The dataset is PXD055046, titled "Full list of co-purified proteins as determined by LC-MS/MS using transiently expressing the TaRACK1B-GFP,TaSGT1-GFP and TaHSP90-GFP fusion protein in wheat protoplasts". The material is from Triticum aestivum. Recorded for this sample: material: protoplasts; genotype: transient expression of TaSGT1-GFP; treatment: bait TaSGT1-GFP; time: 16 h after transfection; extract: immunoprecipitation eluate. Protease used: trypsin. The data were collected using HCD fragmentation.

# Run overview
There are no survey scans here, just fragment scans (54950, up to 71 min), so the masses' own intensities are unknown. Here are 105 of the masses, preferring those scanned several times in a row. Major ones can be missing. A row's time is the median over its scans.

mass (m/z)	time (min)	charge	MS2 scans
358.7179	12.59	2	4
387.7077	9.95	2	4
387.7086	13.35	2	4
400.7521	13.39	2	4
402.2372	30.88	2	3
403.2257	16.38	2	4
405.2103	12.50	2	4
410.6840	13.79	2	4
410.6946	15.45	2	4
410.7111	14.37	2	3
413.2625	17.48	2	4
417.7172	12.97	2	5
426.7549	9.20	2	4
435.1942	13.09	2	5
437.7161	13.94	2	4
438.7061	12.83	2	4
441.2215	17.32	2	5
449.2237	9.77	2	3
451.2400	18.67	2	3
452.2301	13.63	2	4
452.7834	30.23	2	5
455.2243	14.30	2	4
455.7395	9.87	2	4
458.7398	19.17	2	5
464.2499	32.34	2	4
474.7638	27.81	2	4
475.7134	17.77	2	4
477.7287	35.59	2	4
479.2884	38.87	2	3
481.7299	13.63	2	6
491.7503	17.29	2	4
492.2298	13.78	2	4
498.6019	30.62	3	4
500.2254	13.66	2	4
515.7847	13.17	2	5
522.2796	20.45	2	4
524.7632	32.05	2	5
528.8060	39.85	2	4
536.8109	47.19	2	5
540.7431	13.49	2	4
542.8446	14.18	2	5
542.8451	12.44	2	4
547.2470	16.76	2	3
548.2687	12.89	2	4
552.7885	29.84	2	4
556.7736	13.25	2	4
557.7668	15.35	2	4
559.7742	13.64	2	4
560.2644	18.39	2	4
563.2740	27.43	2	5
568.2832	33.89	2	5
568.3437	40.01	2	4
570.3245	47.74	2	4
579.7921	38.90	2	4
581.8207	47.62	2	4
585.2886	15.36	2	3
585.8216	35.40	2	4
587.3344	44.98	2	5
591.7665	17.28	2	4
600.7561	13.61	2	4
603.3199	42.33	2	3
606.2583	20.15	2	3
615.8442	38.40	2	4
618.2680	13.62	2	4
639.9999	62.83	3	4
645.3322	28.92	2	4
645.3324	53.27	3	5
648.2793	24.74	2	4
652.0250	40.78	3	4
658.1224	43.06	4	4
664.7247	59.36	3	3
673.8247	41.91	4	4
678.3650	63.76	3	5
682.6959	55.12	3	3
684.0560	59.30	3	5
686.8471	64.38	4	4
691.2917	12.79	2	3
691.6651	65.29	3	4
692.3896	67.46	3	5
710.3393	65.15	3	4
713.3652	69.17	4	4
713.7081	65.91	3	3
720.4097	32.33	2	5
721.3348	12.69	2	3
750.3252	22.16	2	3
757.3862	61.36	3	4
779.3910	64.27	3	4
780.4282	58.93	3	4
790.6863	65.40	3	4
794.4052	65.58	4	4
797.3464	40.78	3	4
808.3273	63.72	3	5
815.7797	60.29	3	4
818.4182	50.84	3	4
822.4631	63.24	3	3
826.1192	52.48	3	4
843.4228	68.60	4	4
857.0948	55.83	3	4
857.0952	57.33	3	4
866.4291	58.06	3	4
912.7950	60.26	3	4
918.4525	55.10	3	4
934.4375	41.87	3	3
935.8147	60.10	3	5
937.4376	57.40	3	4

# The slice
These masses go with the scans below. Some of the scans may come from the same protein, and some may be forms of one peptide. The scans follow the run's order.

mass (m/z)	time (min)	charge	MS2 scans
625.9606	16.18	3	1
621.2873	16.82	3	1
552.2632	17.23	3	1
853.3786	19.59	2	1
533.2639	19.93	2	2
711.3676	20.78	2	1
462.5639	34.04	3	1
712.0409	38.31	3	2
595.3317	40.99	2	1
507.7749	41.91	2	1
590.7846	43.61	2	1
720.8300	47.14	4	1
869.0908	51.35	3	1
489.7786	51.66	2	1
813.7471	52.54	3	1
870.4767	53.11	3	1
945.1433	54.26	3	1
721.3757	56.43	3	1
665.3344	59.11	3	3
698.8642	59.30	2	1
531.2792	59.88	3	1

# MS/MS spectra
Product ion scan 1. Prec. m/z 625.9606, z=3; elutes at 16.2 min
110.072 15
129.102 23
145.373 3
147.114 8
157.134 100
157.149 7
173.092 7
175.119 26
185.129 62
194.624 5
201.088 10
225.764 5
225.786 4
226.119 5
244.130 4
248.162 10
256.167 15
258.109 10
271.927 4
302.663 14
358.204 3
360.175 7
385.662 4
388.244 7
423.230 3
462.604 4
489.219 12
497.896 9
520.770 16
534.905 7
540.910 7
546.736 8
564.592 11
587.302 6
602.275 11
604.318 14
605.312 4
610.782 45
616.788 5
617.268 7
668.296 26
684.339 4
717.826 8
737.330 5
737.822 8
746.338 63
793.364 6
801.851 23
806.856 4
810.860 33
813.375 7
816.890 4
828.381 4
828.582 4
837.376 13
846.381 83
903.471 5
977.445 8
Marked peaks:
175.119 → y1+ +R
388.244 → y3+ +GR
194.624 → y3++
604.318 → y5+ +SE
302.663 → y5++
360.175 → y6++ +D
977.445 → y8+ +EE
489.219 → y8++
546.736 → y9++ +D
610.782 → y10++ +K
668.296 → y11++ +D
717.826 → y12++ +V
746.338 → y13++ +G
810.860 → y14++ +E
540.910 → y14+++
846.381 → y15++ +A
564.592 → y15+++
185.129 → b2+ +AL
256.167 → b3+ +A
602.275 → y10-NH3++
737.330 → y13-H2O++
737.822 → y13-NH3++
801.851 → y14-H2O++
837.376 → y15-H2O++
157.134 → a2+
173.092 → int. AE-CO
201.088 → int. AE
244.130 → int. DK
258.109 → int. AEG
Suggested sequence: ALAEGVDKDEEDSEGRR (high)
Source protein: a variant or close relative of STI1/HOP DP domain-containing protein (CFC21_054054, A0A9R1GCR5)

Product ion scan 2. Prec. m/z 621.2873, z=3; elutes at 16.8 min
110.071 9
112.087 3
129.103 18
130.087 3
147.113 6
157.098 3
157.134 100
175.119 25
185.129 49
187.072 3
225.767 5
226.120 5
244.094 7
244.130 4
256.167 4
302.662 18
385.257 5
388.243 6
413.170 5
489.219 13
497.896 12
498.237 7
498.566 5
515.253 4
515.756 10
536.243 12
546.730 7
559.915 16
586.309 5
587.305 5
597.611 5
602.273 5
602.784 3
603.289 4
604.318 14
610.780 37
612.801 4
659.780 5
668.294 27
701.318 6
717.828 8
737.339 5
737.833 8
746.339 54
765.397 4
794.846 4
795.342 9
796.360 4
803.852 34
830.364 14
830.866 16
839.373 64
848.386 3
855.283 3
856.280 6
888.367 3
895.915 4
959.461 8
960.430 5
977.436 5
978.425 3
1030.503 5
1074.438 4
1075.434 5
Marked peaks:
175.119 → y1+ +R
388.243 → y3+ +GR
604.318 → y5+ +SE
302.662 → y5++
848.386 → y7+ +ED
977.436 → y8+ +E
489.219 → y8++
546.730 → y9++ +D
610.780 → y10++ +K
668.294 → y11++ +D
717.828 → y12++ +V
746.339 → y13++ +G
803.852 → y14++ +D
839.373 → y15++ +A
559.915 → y15+++
895.915 → y16++ +L
597.611 → y16+++
185.129 → b2+ +AL
256.167 → b3+ +A
586.309 → y5-H2O+
1074.438 → y9-H2O+
1075.434 → y9-NH3+
659.780 → y11-NH3++
737.339 → y13-H2O++
737.833 → y13-NH3++
794.846 → y14-H2O++
795.342 → y14-NH3++
830.866 → y15-NH3++
157.134 → a2+
129.103 → int. GV-CO
157.098 → int. GV
187.072 → int. AD
244.094 → int. ADG
244.130 → int. DK
112.087 → immonium R-NH3
Suggested sequence: ALADGVDKDEEDSEGRR (high)
Source protein: STI1/HOP DP domain-containing protein (CFC21_054054, A0A9R1GCR5)

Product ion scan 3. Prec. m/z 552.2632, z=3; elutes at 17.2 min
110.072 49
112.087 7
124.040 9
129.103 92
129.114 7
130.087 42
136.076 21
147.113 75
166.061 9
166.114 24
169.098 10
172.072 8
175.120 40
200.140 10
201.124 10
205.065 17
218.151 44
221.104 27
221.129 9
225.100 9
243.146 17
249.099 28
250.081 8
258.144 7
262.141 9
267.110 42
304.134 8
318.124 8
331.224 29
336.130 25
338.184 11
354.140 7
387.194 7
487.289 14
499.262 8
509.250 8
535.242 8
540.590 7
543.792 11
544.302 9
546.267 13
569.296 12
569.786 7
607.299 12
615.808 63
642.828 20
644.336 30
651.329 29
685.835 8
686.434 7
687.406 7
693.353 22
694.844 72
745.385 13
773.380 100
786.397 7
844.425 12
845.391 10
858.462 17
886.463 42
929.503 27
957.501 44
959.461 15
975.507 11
Marked peaks:
175.120 → y1+ +R
331.224 → y2+ +R
166.114 → y2++
615.808 → y11++
651.329 → y12++ +A
694.844 → y13++ +S
509.250 → y14+++ +H
267.110 → b2+ +EH
354.140 → b3+ +S
607.299 → y11-NH3++
685.835 → y13-H2O++
249.099 → b2-H2O+
336.130 → b3-H2O+
546.267 → p-H2O+++
110.072 → immonium H
112.087 → immonium R-NH3
129.114 → immonium R
Suggested sequence: EHSAPASLEEASDRR (fairly high)
Source protein: MalT-like TPR region domain-containing protein (CFC21_081603, A0A9R1I435)

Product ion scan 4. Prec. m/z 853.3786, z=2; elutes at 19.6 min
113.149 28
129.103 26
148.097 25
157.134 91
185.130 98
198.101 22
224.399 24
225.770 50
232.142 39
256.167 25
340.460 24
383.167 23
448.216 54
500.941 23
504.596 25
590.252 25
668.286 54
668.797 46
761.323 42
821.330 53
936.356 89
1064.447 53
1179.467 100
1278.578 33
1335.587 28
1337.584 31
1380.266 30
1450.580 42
Relative to scan 2, the neutral mass is about 156.10 Da lighter. Shared peaks include that scan's b2+ and b3+. Moved by the same mass, divided by the ion's charge: that scan's y3+ to 232.142 (y2+ here), y5+ to 448.216 (y4+ here), y8+ to 821.330 (y7+ here), y11++ to 590.252 (y10++ here), y13++ to 668.286 (y12++ here).
Marked peaks:
232.142 → y2+ +GR
448.216 → y4+ +SE
821.330 → y7+ +EED
936.356 → y8+ +D
1064.447 → y9+ +K
1179.467 → y10+ +D
590.252 → y10++
1335.587 → y12+ +GV
668.286 → y12++
1450.580 → y13+ +D
761.323 → y14++ +A
185.130 → b2+ +AL
256.167 → b3+ +A
157.134 → a2+
Suggested sequence: ALADGVDKDEEDSEGR (high)
Source protein: STI1/HOP DP domain-containing protein (CFC21_054054, A0A9R1GCR5)

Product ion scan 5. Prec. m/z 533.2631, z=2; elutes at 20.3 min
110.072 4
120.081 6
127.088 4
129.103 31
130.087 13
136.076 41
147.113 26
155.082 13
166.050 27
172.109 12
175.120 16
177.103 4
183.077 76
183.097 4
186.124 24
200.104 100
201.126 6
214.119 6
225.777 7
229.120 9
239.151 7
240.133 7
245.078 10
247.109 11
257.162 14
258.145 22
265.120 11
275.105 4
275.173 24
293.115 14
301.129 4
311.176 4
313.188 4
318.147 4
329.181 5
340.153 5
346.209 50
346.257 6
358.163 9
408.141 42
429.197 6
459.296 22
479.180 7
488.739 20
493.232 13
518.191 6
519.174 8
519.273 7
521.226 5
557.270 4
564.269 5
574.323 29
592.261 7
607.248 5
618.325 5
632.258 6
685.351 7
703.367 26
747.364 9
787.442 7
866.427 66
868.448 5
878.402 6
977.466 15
Marked peaks:
147.113 → y1+ +K
275.173 → y2+ +Q
346.209 → y3+ +A
459.296 → y4+ +I
574.323 → y5+ +D
703.367 → y6+ +E
866.427 → y7+ +Y
200.104 → b2+ +AQ
129.103 → y1-H2O+
130.087 → y1-NH3+
257.162 → y2-H2O+
258.145 → y2-NH3+
329.181 → y3-NH3+
685.351 → y6-H2O+
977.466 → y8-NH3+
488.739 → y8-H2O++
183.077 → b2-NH3+
172.109 → a2+
201.126 → int. DI-CO
229.120 → int. DI
245.078 → int. ED
265.120 → int. YE-CO
275.105 → int. YE-H2O
293.115 → int. YE
313.188 → int. IAQ
340.153 → int. EDI-H2O
358.163 → int. EDI
408.141 → int. YED
429.197 → int. EDIA
521.226 → int. YEDI
136.076 → immonium Y
Suggested sequence: AQYEDIAQK (high)
Source protein: Keratin, type II cytoskeletal 1 (KRT1, P04264, Homo sapiens) (or a close relative), a common contaminant

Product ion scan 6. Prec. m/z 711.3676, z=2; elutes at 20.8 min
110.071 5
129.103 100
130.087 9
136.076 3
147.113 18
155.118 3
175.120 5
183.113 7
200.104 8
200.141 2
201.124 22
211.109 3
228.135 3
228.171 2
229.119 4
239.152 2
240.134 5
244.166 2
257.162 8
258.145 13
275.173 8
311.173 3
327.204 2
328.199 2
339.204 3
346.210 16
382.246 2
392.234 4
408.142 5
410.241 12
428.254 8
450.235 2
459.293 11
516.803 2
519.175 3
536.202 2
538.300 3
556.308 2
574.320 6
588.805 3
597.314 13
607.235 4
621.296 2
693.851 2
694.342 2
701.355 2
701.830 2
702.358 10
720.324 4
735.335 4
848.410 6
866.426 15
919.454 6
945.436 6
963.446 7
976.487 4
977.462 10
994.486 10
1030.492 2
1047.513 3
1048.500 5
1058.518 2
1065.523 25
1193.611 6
Compared with scan 5, this peptide measures about 356.21 Da heavier. Recurring here: that scan's y1+, y2+, y3+, y4+, y5+ and y7+. Moved by the same mass: that scan's b2+ to 556.308 (b5+ here).
Marked peaks:
147.113 → y1+ +K
275.173 → y2+ +Q
346.210 → y3+ +A
459.293 → y4+ +I
574.320 → y5+ +D
866.426 → y7+ +YE
994.486 → y8+ +Q
1065.523 → y9+ +A
1193.611 → y10+ +K
597.314 → y10++
229.119 → b2+ +EV
428.254 → b4+ +KA
556.308 → b5+ +Q
848.410 → b7+ +YE
963.446 → b8+ +D
129.103 → y1-H2O+
130.087 → y1-NH3+
257.162 → y2-H2O+
258.145 → y2-NH3+
328.199 → y3-H2O+
976.487 → y8-H2O+
977.462 → y8-NH3+
1047.513 → y9-H2O+
1048.500 → y9-NH3+
588.805 → y10-NH3++
211.109 → b2-H2O+
339.204 → b3-H2O+
410.241 → b4-H2O+
538.300 → b5-H2O+
701.355 → b6-H2O+
945.436 → b8-H2O+
1058.518 → b9-H2O+
201.124 → a2+
702.358 → p-H2O++
200.104 → int. AQ
200.141 → int. KA
228.171 → int. VK
408.142 → int. YED
536.202 → int. QYED
136.076 → immonium Y
Suggested sequence: EVKAQYEDIAQK (high)
Source protein: Keratin, type II cytoskeletal 1 (KRT1, P04264, Homo sapiens) (or a close relative), a common contaminant

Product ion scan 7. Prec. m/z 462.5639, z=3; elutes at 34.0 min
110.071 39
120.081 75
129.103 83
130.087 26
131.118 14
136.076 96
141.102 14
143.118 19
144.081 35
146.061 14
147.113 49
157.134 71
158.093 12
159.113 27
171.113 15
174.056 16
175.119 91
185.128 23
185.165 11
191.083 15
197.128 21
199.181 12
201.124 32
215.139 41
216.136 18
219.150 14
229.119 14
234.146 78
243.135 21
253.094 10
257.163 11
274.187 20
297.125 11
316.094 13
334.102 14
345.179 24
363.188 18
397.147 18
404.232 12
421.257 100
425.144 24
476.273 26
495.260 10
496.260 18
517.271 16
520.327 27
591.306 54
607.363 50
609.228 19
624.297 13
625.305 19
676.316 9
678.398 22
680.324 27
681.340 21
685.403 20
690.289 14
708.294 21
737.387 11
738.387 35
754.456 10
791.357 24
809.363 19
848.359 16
Marked peaks:
175.119 → y1+ +R
274.187 → y2+ +V
421.257 → y3+ +F
520.327 → y4+ +V
607.363 → y5+ +S
678.398 → y6+ +A
425.144 → b4+
609.228 → b6+ +PS
708.294 → b7+ +V
158.093 → y1-NH3+
257.163 → y2-NH3+
404.232 → y3-NH3+
690.289 → b7-H2O+
848.359 → b9-H2O+
397.147 → a4+
345.179 → int. SVAS
110.071 → immonium H
120.081 → immonium F
Suggested sequence: GDDHPSVASVFVR (high)
Source protein: MalT-like TPR region domain-containing protein (CFC21_081603, A0A9R1I435)

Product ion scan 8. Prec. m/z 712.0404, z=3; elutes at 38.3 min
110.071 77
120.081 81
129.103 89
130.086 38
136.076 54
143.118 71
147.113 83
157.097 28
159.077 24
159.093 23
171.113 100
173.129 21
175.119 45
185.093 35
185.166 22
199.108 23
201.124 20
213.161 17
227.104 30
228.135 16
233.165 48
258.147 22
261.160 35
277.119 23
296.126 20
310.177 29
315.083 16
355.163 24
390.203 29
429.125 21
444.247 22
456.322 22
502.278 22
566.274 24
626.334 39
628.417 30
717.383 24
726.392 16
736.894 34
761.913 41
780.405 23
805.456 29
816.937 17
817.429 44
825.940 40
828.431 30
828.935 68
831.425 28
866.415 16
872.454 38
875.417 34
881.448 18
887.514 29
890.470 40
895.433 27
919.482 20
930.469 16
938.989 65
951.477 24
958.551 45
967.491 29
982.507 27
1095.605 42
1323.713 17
Marked peaks:
147.113 → y1+ +K
887.514 → y7+
958.551 → y8+ +A
1095.605 → y9+ +H
1323.713 → y11+ +EV
726.392 → y12++ +Q
761.913 → y13++ +A
825.940 → y14++ +Q
890.470 → y15++ +E
938.989 → y16++ +P
982.507 → y17++ +S
171.113 → b2+ +VA
258.147 → b3+ +S
129.103 → y1-H2O+
130.086 → y1-NH3+
717.383 → y12-H2O++
816.937 → y14-H2O++
817.429 → y14-NH3++
881.448 → y15-H2O++
930.469 → y16-NH3++
143.118 → a2+
157.097 → int. SP-CO
159.077 → int. AS
185.093 → int. SP
199.108 → int. PE-CO
227.104 → int. PE
355.163 → int. PEQ
110.071 → immonium H
159.093 → immonium W
Suggested sequence: VASPEQAQEVHAAVRDWLK (high)
Source protein: Triosephosphate isomerase, chloroplastic (CFC21_078832, A0A9R1HYH6)

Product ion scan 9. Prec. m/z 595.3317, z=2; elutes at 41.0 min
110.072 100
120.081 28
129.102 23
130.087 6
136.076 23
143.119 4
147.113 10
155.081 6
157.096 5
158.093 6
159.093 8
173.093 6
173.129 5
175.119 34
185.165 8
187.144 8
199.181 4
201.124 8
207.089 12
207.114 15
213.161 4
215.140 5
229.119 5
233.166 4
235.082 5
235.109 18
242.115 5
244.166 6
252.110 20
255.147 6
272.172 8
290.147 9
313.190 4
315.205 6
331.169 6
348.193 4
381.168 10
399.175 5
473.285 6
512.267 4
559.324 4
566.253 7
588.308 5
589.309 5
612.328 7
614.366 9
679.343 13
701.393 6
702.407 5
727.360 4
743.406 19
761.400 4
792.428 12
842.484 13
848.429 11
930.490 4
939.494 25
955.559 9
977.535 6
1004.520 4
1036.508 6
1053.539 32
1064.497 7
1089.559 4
Marked peaks:
175.119 → y1+ +R
272.172 → y2+ +P
614.366 → y6+
743.406 → y7+ +E
955.559 → y9+ +LV
235.109 → b2+ +YA
348.193 → b3+ +L
158.093 → y1-NH3+
255.147 → y2-NH3+
207.114 → a2+
136.076 → immonium Y
Suggested sequence: YALVESALAPR (high)
Source protein: Transducin/WD40 repeat-like superfamily protein (CFC21_047529, A0A9R1FYT1)

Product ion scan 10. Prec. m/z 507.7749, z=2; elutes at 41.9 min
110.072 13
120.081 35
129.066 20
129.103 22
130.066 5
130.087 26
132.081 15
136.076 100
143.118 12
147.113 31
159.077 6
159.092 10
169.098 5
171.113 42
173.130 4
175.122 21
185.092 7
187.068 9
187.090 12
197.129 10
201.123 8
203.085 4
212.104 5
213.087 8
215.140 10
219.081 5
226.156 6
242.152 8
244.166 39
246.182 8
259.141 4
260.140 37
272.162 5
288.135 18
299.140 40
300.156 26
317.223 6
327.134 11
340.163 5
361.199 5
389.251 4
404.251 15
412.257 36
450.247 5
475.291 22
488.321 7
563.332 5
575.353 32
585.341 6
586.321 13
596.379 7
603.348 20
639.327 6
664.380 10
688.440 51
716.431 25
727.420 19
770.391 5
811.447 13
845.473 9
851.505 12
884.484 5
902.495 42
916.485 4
Marked peaks:
147.113 → y1+ +K
244.166 → y2+ +P
412.257 → y4+ +PA
596.379 → y6+ +AI
727.420 → y7+ +M
288.135 → b2+ +TW
129.103 → y1-H2O+
130.087 → y1-NH3+
226.156 → y2-H2O+
260.140 → a2+
159.092 → immonium W
Suggested sequence: TWMAIPAPK (high)
Source protein: aldehyde dehydrogenase (NAD(+)) (ALDH7B1, A0A9R1HW61)

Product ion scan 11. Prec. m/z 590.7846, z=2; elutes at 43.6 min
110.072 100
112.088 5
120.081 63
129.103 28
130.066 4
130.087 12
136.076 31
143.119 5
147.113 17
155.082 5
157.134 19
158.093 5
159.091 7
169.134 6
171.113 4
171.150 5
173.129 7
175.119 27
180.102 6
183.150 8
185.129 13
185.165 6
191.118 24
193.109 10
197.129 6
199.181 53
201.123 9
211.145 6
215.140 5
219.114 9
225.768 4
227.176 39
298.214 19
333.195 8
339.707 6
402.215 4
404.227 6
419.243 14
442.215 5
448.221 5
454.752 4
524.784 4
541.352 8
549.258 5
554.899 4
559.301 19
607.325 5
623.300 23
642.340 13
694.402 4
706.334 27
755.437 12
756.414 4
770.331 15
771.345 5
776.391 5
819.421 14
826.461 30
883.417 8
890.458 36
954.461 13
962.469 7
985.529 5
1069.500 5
Marked peaks:
147.113 → y1+ +K
333.195 → y2+ +W
448.221 → y3+ +D
549.258 → y4+ +T
776.391 → y6+ +NI
962.469 → y8+ +AD
219.114 → b2+ +AF
129.103 → y1-H2O+
130.087 → y1-NH3+
191.118 → a2+
120.081 → immonium F
159.091 → immonium W
Suggested sequence: AFADNITDWK (high)
Source protein: Triosephosphate isomerase, chloroplastic (CFC21_078832, A0A9R1HYH6)
Looks chimeric with: LLALM[+15.9949]GM[+15.9949]PFR, 2+, precursor 590.81. Ions: y1+ 175.119, b2+ 227.176, b3+ 298.214, y3+ 419.243, y5+ 623.300, y6+ 770.331, y7+ 883.417, y8+ 954.461

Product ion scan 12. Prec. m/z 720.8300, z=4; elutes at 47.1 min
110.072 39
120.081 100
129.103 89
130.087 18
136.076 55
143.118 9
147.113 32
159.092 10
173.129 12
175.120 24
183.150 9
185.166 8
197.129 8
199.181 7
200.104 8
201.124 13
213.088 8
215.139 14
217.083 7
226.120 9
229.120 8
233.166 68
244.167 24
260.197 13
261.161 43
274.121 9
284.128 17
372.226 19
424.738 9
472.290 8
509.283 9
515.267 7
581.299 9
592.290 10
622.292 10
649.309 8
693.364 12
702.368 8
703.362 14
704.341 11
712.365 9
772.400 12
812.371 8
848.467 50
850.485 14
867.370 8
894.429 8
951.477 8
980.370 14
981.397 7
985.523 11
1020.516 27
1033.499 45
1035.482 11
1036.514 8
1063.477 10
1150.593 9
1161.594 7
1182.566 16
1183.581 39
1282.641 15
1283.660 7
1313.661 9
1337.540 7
Marked peaks:
175.120 → y1+ +R
472.290 → y4+ +SIP
1033.499 → y9+
1161.594 → y10+ +K
581.299 → y10++
772.400 → y14++
515.267 → y14+++
894.429 → y16++ +ED
980.370 → b7+
1337.540 → b10+ +IED
274.121 → a2+
136.076 → immonium Y
159.092 → immonium W
Suggested sequence: DWDDREYIEDPDAVKPEGYDSIPR (fairly high)
Source protein: Calreticulin (LOC100682428, A0A3B6EMP3)
Looks chimeric with: FLLTSTSEVYGDPLEHPQK, 3+, precursor 721.03. Ions: y1+ 147.113, b2+ 261.161, y3+ 372.226, y4+ 509.283, y7+ 848.467, y9+ 1020.516, y10+ 1183.581, y11+ 1282.641

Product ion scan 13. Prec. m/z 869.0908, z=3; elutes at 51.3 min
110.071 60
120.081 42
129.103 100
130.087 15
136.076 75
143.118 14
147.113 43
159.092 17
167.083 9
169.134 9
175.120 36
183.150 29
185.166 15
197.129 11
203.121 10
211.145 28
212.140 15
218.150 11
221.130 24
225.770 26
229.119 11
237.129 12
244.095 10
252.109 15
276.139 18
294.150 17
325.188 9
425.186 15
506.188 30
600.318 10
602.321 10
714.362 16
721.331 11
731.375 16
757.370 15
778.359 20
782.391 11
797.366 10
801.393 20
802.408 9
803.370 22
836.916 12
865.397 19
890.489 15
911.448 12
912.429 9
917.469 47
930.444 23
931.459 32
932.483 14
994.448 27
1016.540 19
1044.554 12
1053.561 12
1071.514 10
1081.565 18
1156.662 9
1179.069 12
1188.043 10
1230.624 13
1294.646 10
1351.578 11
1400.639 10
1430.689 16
Marked peaks:
147.113 → y1+ +K
294.150 → y2+ +M[+15.9949]
425.186 → y3+ +M
721.331 → y7+
778.359 → y8+ +G
865.397 → y9+ +S
994.448 → y10+ +E
1351.578 → y13+ +DEI
276.139 → b2+ +M[+15.9949]K
506.188 → b4+ +DD
803.370 → b7+ +PSL
931.459 → b8+ +K
129.103 → y1-H2O+
130.087 → y1-NH3+
600.318 → y6-CH4SO+
714.362 → y8-CH4SO+
801.393 → y9-CH4SO+
930.444 → y10-CH4SO+
212.140 → b2-CH4SO+
Suggested sequence: M[+15.9949]KDDPSLKPILDEIESGGPAAMM[+15.9949]K (fairly high) / M[+15.9949]KDDPSLKPILDEIESGGPAAM[+15.9949]MK (very low)
Localization is not certain.
Source protein: STI1/HOP DP domain-containing protein (CFC21_054054, A0A9R1GCR5)

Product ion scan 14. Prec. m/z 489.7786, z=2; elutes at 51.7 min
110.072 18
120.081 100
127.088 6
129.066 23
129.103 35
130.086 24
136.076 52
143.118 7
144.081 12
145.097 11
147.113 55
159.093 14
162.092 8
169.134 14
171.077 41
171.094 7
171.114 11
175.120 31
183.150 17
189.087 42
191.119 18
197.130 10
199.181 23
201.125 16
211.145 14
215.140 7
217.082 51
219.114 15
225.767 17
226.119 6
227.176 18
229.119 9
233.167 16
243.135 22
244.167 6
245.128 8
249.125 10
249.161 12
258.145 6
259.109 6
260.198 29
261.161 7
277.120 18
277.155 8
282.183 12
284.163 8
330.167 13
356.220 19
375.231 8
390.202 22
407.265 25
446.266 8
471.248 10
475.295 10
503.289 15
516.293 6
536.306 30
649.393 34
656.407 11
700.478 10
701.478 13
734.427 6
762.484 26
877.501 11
Marked peaks:
147.113 → y1+ +K
260.198 → y2+ +I
407.265 → y3+ +F
536.306 → y4+ +E
649.393 → y5+ +I
762.484 → y6+ +L
877.501 → y7+ +D
217.082 → b2+ +TD
330.167 → b3+ +L
129.103 → y1-H2O+
130.086 → y1-NH3+
189.087 → a2+
356.220 → int. LIE
390.202 → int. IEF
471.248 → int. DLIE
503.289 → int. LIEF
120.081 → immonium F
Suggested sequence: TDLIEFIK (high)
Source protein: Golgi to ER traffic protein 4 homolog (LOC123068839, A0A3B6FIC9)

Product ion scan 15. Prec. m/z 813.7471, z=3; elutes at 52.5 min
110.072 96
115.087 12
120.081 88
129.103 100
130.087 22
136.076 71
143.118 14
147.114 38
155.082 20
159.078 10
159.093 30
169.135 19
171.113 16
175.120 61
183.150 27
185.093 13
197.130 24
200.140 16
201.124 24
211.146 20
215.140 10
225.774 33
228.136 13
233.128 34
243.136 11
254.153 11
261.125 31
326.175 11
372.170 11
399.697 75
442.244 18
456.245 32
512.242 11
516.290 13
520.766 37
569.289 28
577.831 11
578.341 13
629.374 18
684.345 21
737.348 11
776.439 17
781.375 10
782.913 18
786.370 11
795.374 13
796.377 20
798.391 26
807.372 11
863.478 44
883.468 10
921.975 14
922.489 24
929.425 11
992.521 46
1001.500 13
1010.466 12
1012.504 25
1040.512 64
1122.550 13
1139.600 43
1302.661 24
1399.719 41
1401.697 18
Marked peaks:
175.120 → y1+ +R
516.290 → y4+ +NNL
629.374 → y5+ +I
776.439 → y6+ +F
863.478 → y7+ +S
992.521 → y8+ +E
1139.600 → y9+ +F
1302.661 → y10+ +Y
1399.719 → y11+ +P
684.345 → b6+
798.391 → b7+ +N
399.697 → b7++
456.245 → b8++ +L
1040.512 → b9+ +E
520.766 → b9++
569.289 → b10++ +P
1122.550 → y9-NH3+
512.242 → b9-NH3++
200.140 → int. NL-CO
215.140 → int. LE-CO
228.136 → int. NL
233.128 → int. PY-CO
243.136 → int. LE
261.125 → int. PY
110.072 → immonium H
120.081 → immonium F
136.076 → immonium Y
Suggested sequence: TSTRTHNLEPYFESFINNLR (fairly high)
Source protein: Keratin, type II cytoskeletal 1 (KRT1, P04264, Homo sapiens) (or a close relative), a common contaminant

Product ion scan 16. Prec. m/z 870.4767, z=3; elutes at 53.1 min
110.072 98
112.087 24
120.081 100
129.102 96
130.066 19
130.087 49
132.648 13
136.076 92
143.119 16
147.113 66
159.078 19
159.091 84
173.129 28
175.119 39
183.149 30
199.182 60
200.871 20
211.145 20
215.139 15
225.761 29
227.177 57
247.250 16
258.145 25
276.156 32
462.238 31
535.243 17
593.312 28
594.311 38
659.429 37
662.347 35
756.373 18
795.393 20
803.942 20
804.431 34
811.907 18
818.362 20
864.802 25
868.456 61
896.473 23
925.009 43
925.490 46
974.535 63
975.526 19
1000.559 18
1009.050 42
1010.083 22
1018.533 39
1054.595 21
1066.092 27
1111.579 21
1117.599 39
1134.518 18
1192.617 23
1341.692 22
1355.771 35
Marked peaks:
147.113 → y1+ +K
276.156 → y2+ +E
462.238 → y3+ +W
662.347 → y5+ +SL
1117.599 → y9+
1341.692 → y11+ +SH
227.177 → b2+ +IL
659.429 → b5+ +YLR
1054.595 → b9+
1355.771 → b12+ +TLS
803.942 → b14++ +HN
868.456 → b15++ +E
925.009 → b16++ +L
974.535 → b17++ +V
129.102 → y1-H2O+
130.087 → y1-NH3+
258.145 → y2-H2O+
130.066 → y2-NH3++
1009.050 → b18-H2O++
1066.092 → b19-NH3++
199.182 → a2+
864.802 → p-NH3+++
215.139 → int. TL
110.072 → immonium H
112.087 → immonium R-NH3
136.076 → immonium Y
159.091 → immonium W
Suggested sequence: ILYLRPPSNTLSHNELVSLWEK (high)
Source protein: NmrA-like domain-containing protein (LOC123150809, A0A3B6RHE4)

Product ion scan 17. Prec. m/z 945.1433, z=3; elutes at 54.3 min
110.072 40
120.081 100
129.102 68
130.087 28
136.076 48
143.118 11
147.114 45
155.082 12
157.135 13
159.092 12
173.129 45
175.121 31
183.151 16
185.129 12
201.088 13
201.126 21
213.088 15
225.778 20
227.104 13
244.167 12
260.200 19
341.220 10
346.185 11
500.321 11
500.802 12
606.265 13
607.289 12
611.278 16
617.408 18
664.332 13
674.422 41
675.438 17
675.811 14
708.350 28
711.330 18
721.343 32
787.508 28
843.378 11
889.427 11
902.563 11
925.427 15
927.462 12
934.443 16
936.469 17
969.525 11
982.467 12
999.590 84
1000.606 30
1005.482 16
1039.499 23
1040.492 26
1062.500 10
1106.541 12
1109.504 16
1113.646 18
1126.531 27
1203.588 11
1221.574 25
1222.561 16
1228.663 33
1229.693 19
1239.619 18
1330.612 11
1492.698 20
Marked peaks:
147.114 → y1+ +K
260.200 → y2+ +L
617.408 → y5+ +PFL
674.422 → y6+ +G
787.508 → y7+ +L
999.590 → y9+ +PD
1113.646 → y10+ +N
1228.663 → y11+ +D
201.126 → b2+ +SL
708.350 → b7+
934.443 → b9+ +PE
1005.482 → b10+ +A
1106.541 → b11+ +T
1221.574 → b12+ +D
611.278 → b12++
675.811 → b13++ +E
711.330 → b14++ +A
1492.698 → b15+ +A
129.102 → y1-H2O+
130.087 → y1-NH3+
1222.561 → b24-NH3++
173.129 → a2+
155.082 → int. GP
157.135 → int. AL-CO
185.129 → int. AL
201.088 → int. EA
213.088 → int. PD
227.104 → int. PE
110.072 → immonium H
120.081 → immonium F
Suggested sequence: SLGQGQHPEATDEAALDNPDLGPFLLK (fairly high)
Source protein: MalT-like TPR region domain-containing protein (CFC21_081603, A0A9R1I435)

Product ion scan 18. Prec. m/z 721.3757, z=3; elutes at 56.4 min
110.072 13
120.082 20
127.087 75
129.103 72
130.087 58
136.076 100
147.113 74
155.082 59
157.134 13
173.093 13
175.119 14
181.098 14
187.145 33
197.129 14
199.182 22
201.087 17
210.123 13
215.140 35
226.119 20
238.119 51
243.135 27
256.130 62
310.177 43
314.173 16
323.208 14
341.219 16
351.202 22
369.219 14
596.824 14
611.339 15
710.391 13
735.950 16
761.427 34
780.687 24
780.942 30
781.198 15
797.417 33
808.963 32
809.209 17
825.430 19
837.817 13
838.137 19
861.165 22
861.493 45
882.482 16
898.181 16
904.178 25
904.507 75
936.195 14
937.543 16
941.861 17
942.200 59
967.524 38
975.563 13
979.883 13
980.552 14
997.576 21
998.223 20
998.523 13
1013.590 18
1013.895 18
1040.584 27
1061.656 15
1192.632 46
Marked peaks:
175.119 → y1+ +R
710.391 → y6+
797.417 → y7+ +S
967.524 → y9+ +GL
1192.632 → y11+ +PQ
596.824 → y11++
201.087 → b2+ +EA
314.173 → b3+ +I
173.093 → a2+
120.082 → immonium F
Suggested sequence: EAIEINNSVPQGLSSSIFTR (fairly high)
Source protein: aldehyde dehydrogenase (NAD(+)) (ALDH7B1, A0A9R1HW61)

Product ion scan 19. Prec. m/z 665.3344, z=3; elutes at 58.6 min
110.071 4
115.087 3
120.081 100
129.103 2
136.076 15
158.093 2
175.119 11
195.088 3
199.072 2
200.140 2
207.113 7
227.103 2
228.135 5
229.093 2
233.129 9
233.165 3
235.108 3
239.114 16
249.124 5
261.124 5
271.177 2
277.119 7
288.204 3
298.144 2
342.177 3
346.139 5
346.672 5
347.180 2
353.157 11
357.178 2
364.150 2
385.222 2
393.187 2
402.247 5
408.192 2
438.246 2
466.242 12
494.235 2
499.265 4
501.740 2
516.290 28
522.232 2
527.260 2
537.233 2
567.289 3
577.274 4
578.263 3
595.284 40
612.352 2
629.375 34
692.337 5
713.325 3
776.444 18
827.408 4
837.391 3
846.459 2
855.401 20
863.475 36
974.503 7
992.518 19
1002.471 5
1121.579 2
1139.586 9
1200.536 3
Against scan 15, this peptide measures about 445.24 Da lighter. Shared peaks include that scan's y1+, y4+, y5+, y6+, y7+, y8+ and y9+. Moved by the same mass, divided by the ion's charge: that scan's b6+ to 239.114 (b2+ here), b7+ to 353.157 (b3+ here), b9+ to 595.284 (b5+ here), b9++ to 298.144 (b5++ here), b10++ to 346.672 (b6++ here).
Marked peaks:
175.119 → y1+ +R
288.204 → y2+ +L
402.247 → y3+ +N
516.290 → y4+ +N
629.375 → y5+ +I
776.444 → y6+ +F
863.475 → y7+ +S
992.518 → y8+ +E
1139.586 → y9+ +F
239.114 → b2+ +TH
353.157 → b3+ +N
466.242 → b4+ +L
595.284 → b5+ +E
298.144 → b5++
692.337 → b6+ +P
346.672 → b6++
855.401 → b7+ +Y
1002.471 → b8+ +F
501.740 → b8++
158.093 → y1-NH3+
271.177 → y2-NH3+
385.222 → y3-NH3+
499.265 → y4-NH3+
612.352 → y5-NH3+
974.503 → y8-H2O+
1121.579 → y9-H2O+
577.274 → b5-H2O+
578.263 → b5-NH3+
837.391 → b7-H2O+
1200.536 → b10-H2O+
438.246 → a4+
567.289 → a5+
827.408 → a7+
200.140 → int. NL-CO
207.113 → int. SF-CO
227.103 → int. EP
228.135 → int. NL
229.093 → int. NN
233.129 → int. PY-CO
235.108 → int. SF
249.124 → int. FE-CO
261.124 → int. PY
277.119 → int. FE
342.177 → int. INN
346.139 → int. FES-H2O
357.178 → int. NLE
364.150 → int. FES
408.192 → int. PYF
494.235 → int. HNLE
537.233 → int. EPYF
110.071 → immonium H
120.081 → immonium F
136.076 → immonium Y
Suggested sequence: THNLEPYFESFINNLR (fairly high)
Source protein: Keratin, type II cytoskeletal 1 (KRT1, P04264, Homo sapiens) (or a close relative), a common contaminant

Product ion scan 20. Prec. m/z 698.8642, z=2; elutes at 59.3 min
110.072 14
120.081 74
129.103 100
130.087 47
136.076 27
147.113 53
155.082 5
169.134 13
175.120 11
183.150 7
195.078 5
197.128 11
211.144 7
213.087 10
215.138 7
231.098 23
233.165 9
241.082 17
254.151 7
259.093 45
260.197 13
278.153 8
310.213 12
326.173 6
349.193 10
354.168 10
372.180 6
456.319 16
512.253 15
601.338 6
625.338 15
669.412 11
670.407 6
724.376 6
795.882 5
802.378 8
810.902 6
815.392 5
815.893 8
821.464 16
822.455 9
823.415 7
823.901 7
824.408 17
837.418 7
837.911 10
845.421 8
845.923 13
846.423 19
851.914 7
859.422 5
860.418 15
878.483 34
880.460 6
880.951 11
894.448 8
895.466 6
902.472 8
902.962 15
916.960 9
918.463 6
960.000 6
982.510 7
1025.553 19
Marked peaks:
147.113 → y1+ +K
278.153 → y2+ +M
349.193 → y3+ +A
512.253 → y4+ +Y
625.338 → y5+ +L
821.464 → y7+ +PV
878.483 → y8+ +G
1025.553 → y9+ +F
259.093 → b2+ +EE
372.180 → b3+ +L
129.103 → y1-H2O+
130.087 → y1-NH3+
241.082 → b2-H2O+
354.168 → b3-H2O+
231.098 → a2+
155.082 → int. GP
169.134 → int. PV-CO
197.128 → int. PV
254.151 → int. GPV
310.213 → int. PVL
120.081 → immonium F
136.076 → immonium Y
Suggested sequence: EELFGPVLYAMK (high)
Source protein: aldehyde dehydrogenase (NAD(+)) (ALDH7B1, A0A9R1HW61)

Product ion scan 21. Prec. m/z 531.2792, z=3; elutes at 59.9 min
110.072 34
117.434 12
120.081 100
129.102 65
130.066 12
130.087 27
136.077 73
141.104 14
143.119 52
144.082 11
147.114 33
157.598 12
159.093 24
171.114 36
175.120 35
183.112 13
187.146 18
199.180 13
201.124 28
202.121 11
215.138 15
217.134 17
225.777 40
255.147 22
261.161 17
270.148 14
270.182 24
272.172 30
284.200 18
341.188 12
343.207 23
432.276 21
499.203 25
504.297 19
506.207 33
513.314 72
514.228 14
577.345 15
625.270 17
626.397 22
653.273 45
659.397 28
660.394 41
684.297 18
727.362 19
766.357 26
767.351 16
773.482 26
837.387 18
Marked peaks:
175.120 → y1+ +R
272.172 → y2+ +P
343.207 → y3+ +A
513.314 → y5+ +GL
626.397 → y6+ +L
506.207 → b4+
653.273 → b5+ +F
766.357 → b6+ +L
837.387 → b7+ +A
255.147 → y2-NH3+
625.270 → a5+
284.200 → int. LGL
110.072 → immonium H
120.081 → immonium F
Suggested sequence: [-17.0265]-QEHQFLAELGLAPR (high)
Source protein: aldehyde dehydrogenase (NAD(+)) (ALDH7B1, A0A9R1HW61)

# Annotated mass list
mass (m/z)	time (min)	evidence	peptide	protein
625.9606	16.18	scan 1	ALAEGVDKDEEDSEGRR	a variant or close relative of STI1/HOP DP domain-containing protein (A0A9R1GCR5)
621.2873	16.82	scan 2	ALADGVDKDEEDSEGRR	STI1/HOP DP domain-containing protein (A0A9R1GCR5)
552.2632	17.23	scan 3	EHSAPASLEEASDRR	MalT-like TPR region domain-containing protein (A0A9R1I435)
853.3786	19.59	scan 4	ALADGVDKDEEDSEGR	STI1/HOP DP domain-containing protein (A0A9R1GCR5)
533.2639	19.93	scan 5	AQYEDIAQK	KRT1 of Homo sapiens (or a close relative), a contaminant
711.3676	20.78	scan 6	EVKAQYEDIAQK	KRT1 of Homo sapiens (or a close relative), a contaminant
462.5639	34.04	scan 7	GDDHPSVASVFVR	MalT-like TPR region domain-containing protein (A0A9R1I435)
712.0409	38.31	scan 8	VASPEQAQEVHAAVRDWLK	Triosephosphate isomerase, chloroplastic (A0A9R1HYH6)
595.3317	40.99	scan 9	YALVESALAPR	Transducin/WD40 repeat-like superfamily protein (A0A9R1FYT1)
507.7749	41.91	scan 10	TWMAIPAPK	ALDH7B1
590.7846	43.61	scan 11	AFADNITDWK	Triosephosphate isomerase, chloroplastic (A0A9R1HYH6)
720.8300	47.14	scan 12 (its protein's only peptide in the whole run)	DWDDREYIEDPDAVKPEGYDSIPR	Calreticulin (A0A3B6EMP3) (rests on one peptide)
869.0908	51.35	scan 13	M[+15.9949]KDDPSLKPILDEIESGGPAAMM[+15.9949]K (site uncertain)	STI1/HOP DP domain-containing protein (A0A9R1GCR5)
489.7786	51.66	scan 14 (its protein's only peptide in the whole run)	TDLIEFIK	Golgi to ER traffic protein 4 homolog (A0A3B6FIC9) (rests on one peptide)
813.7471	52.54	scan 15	TSTRTHNLEPYFESFINNLR	KRT1 of Homo sapiens (or a close relative), a contaminant
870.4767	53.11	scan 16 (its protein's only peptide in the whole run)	ILYLRPPSNTLSHNELVSLWEK	NmrA-like domain-containing protein (A0A3B6RHE4) (rests on one peptide)
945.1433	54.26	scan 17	SLGQGQHPEATDEAALDNPDLGPFLLK	MalT-like TPR region domain-containing protein (A0A9R1I435)
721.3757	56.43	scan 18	EAIEINNSVPQGLSSSIFTR	ALDH7B1
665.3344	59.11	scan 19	THNLEPYFESFINNLR	KRT1 of Homo sapiens (or a close relative), a contaminant
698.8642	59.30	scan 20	EELFGPVLYAMK	ALDH7B1
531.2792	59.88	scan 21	[-17.0265]-QEHQFLAELGLAPR	ALDH7B1

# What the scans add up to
- Scans 1, 2, 4 and 13: 4 peptides of STI1/HOP DP domain-containing protein (CFC21_054054, A0A9R1GCR5) or of its close relatives.
- Scans 3, 7 and 17: 3 peptides of MalT-like TPR region domain-containing protein (CFC21_081603, A0A9R1I435). These scans cover residues 49-75, 328-342 and 413-425 of its 684 residues.
- Scans 5, 6, 15 and 19: 4 peptides of Keratin, type II cytoskeletal 1 (KRT1, P04264, Homo sapiens), a common contaminant. These scans cover residues 220-239 and 353-364 of its 644 residues.
- Scans 8 and 11: 2 peptides of Triosephosphate isomerase, chloroplastic (CFC21_078832, A0A9R1HYH6). These scans cover residues 193-202 and 219-237 of its 299 residues.
- Scans 10, 18, 20 and 21: 4 peptides of aldehyde dehydrogenase (NAD(+)) (ALDH7B1, A0A9R1HW61). These scans cover residues 7-20, 72-80, 396-407 and 413-432 of its 509 residues.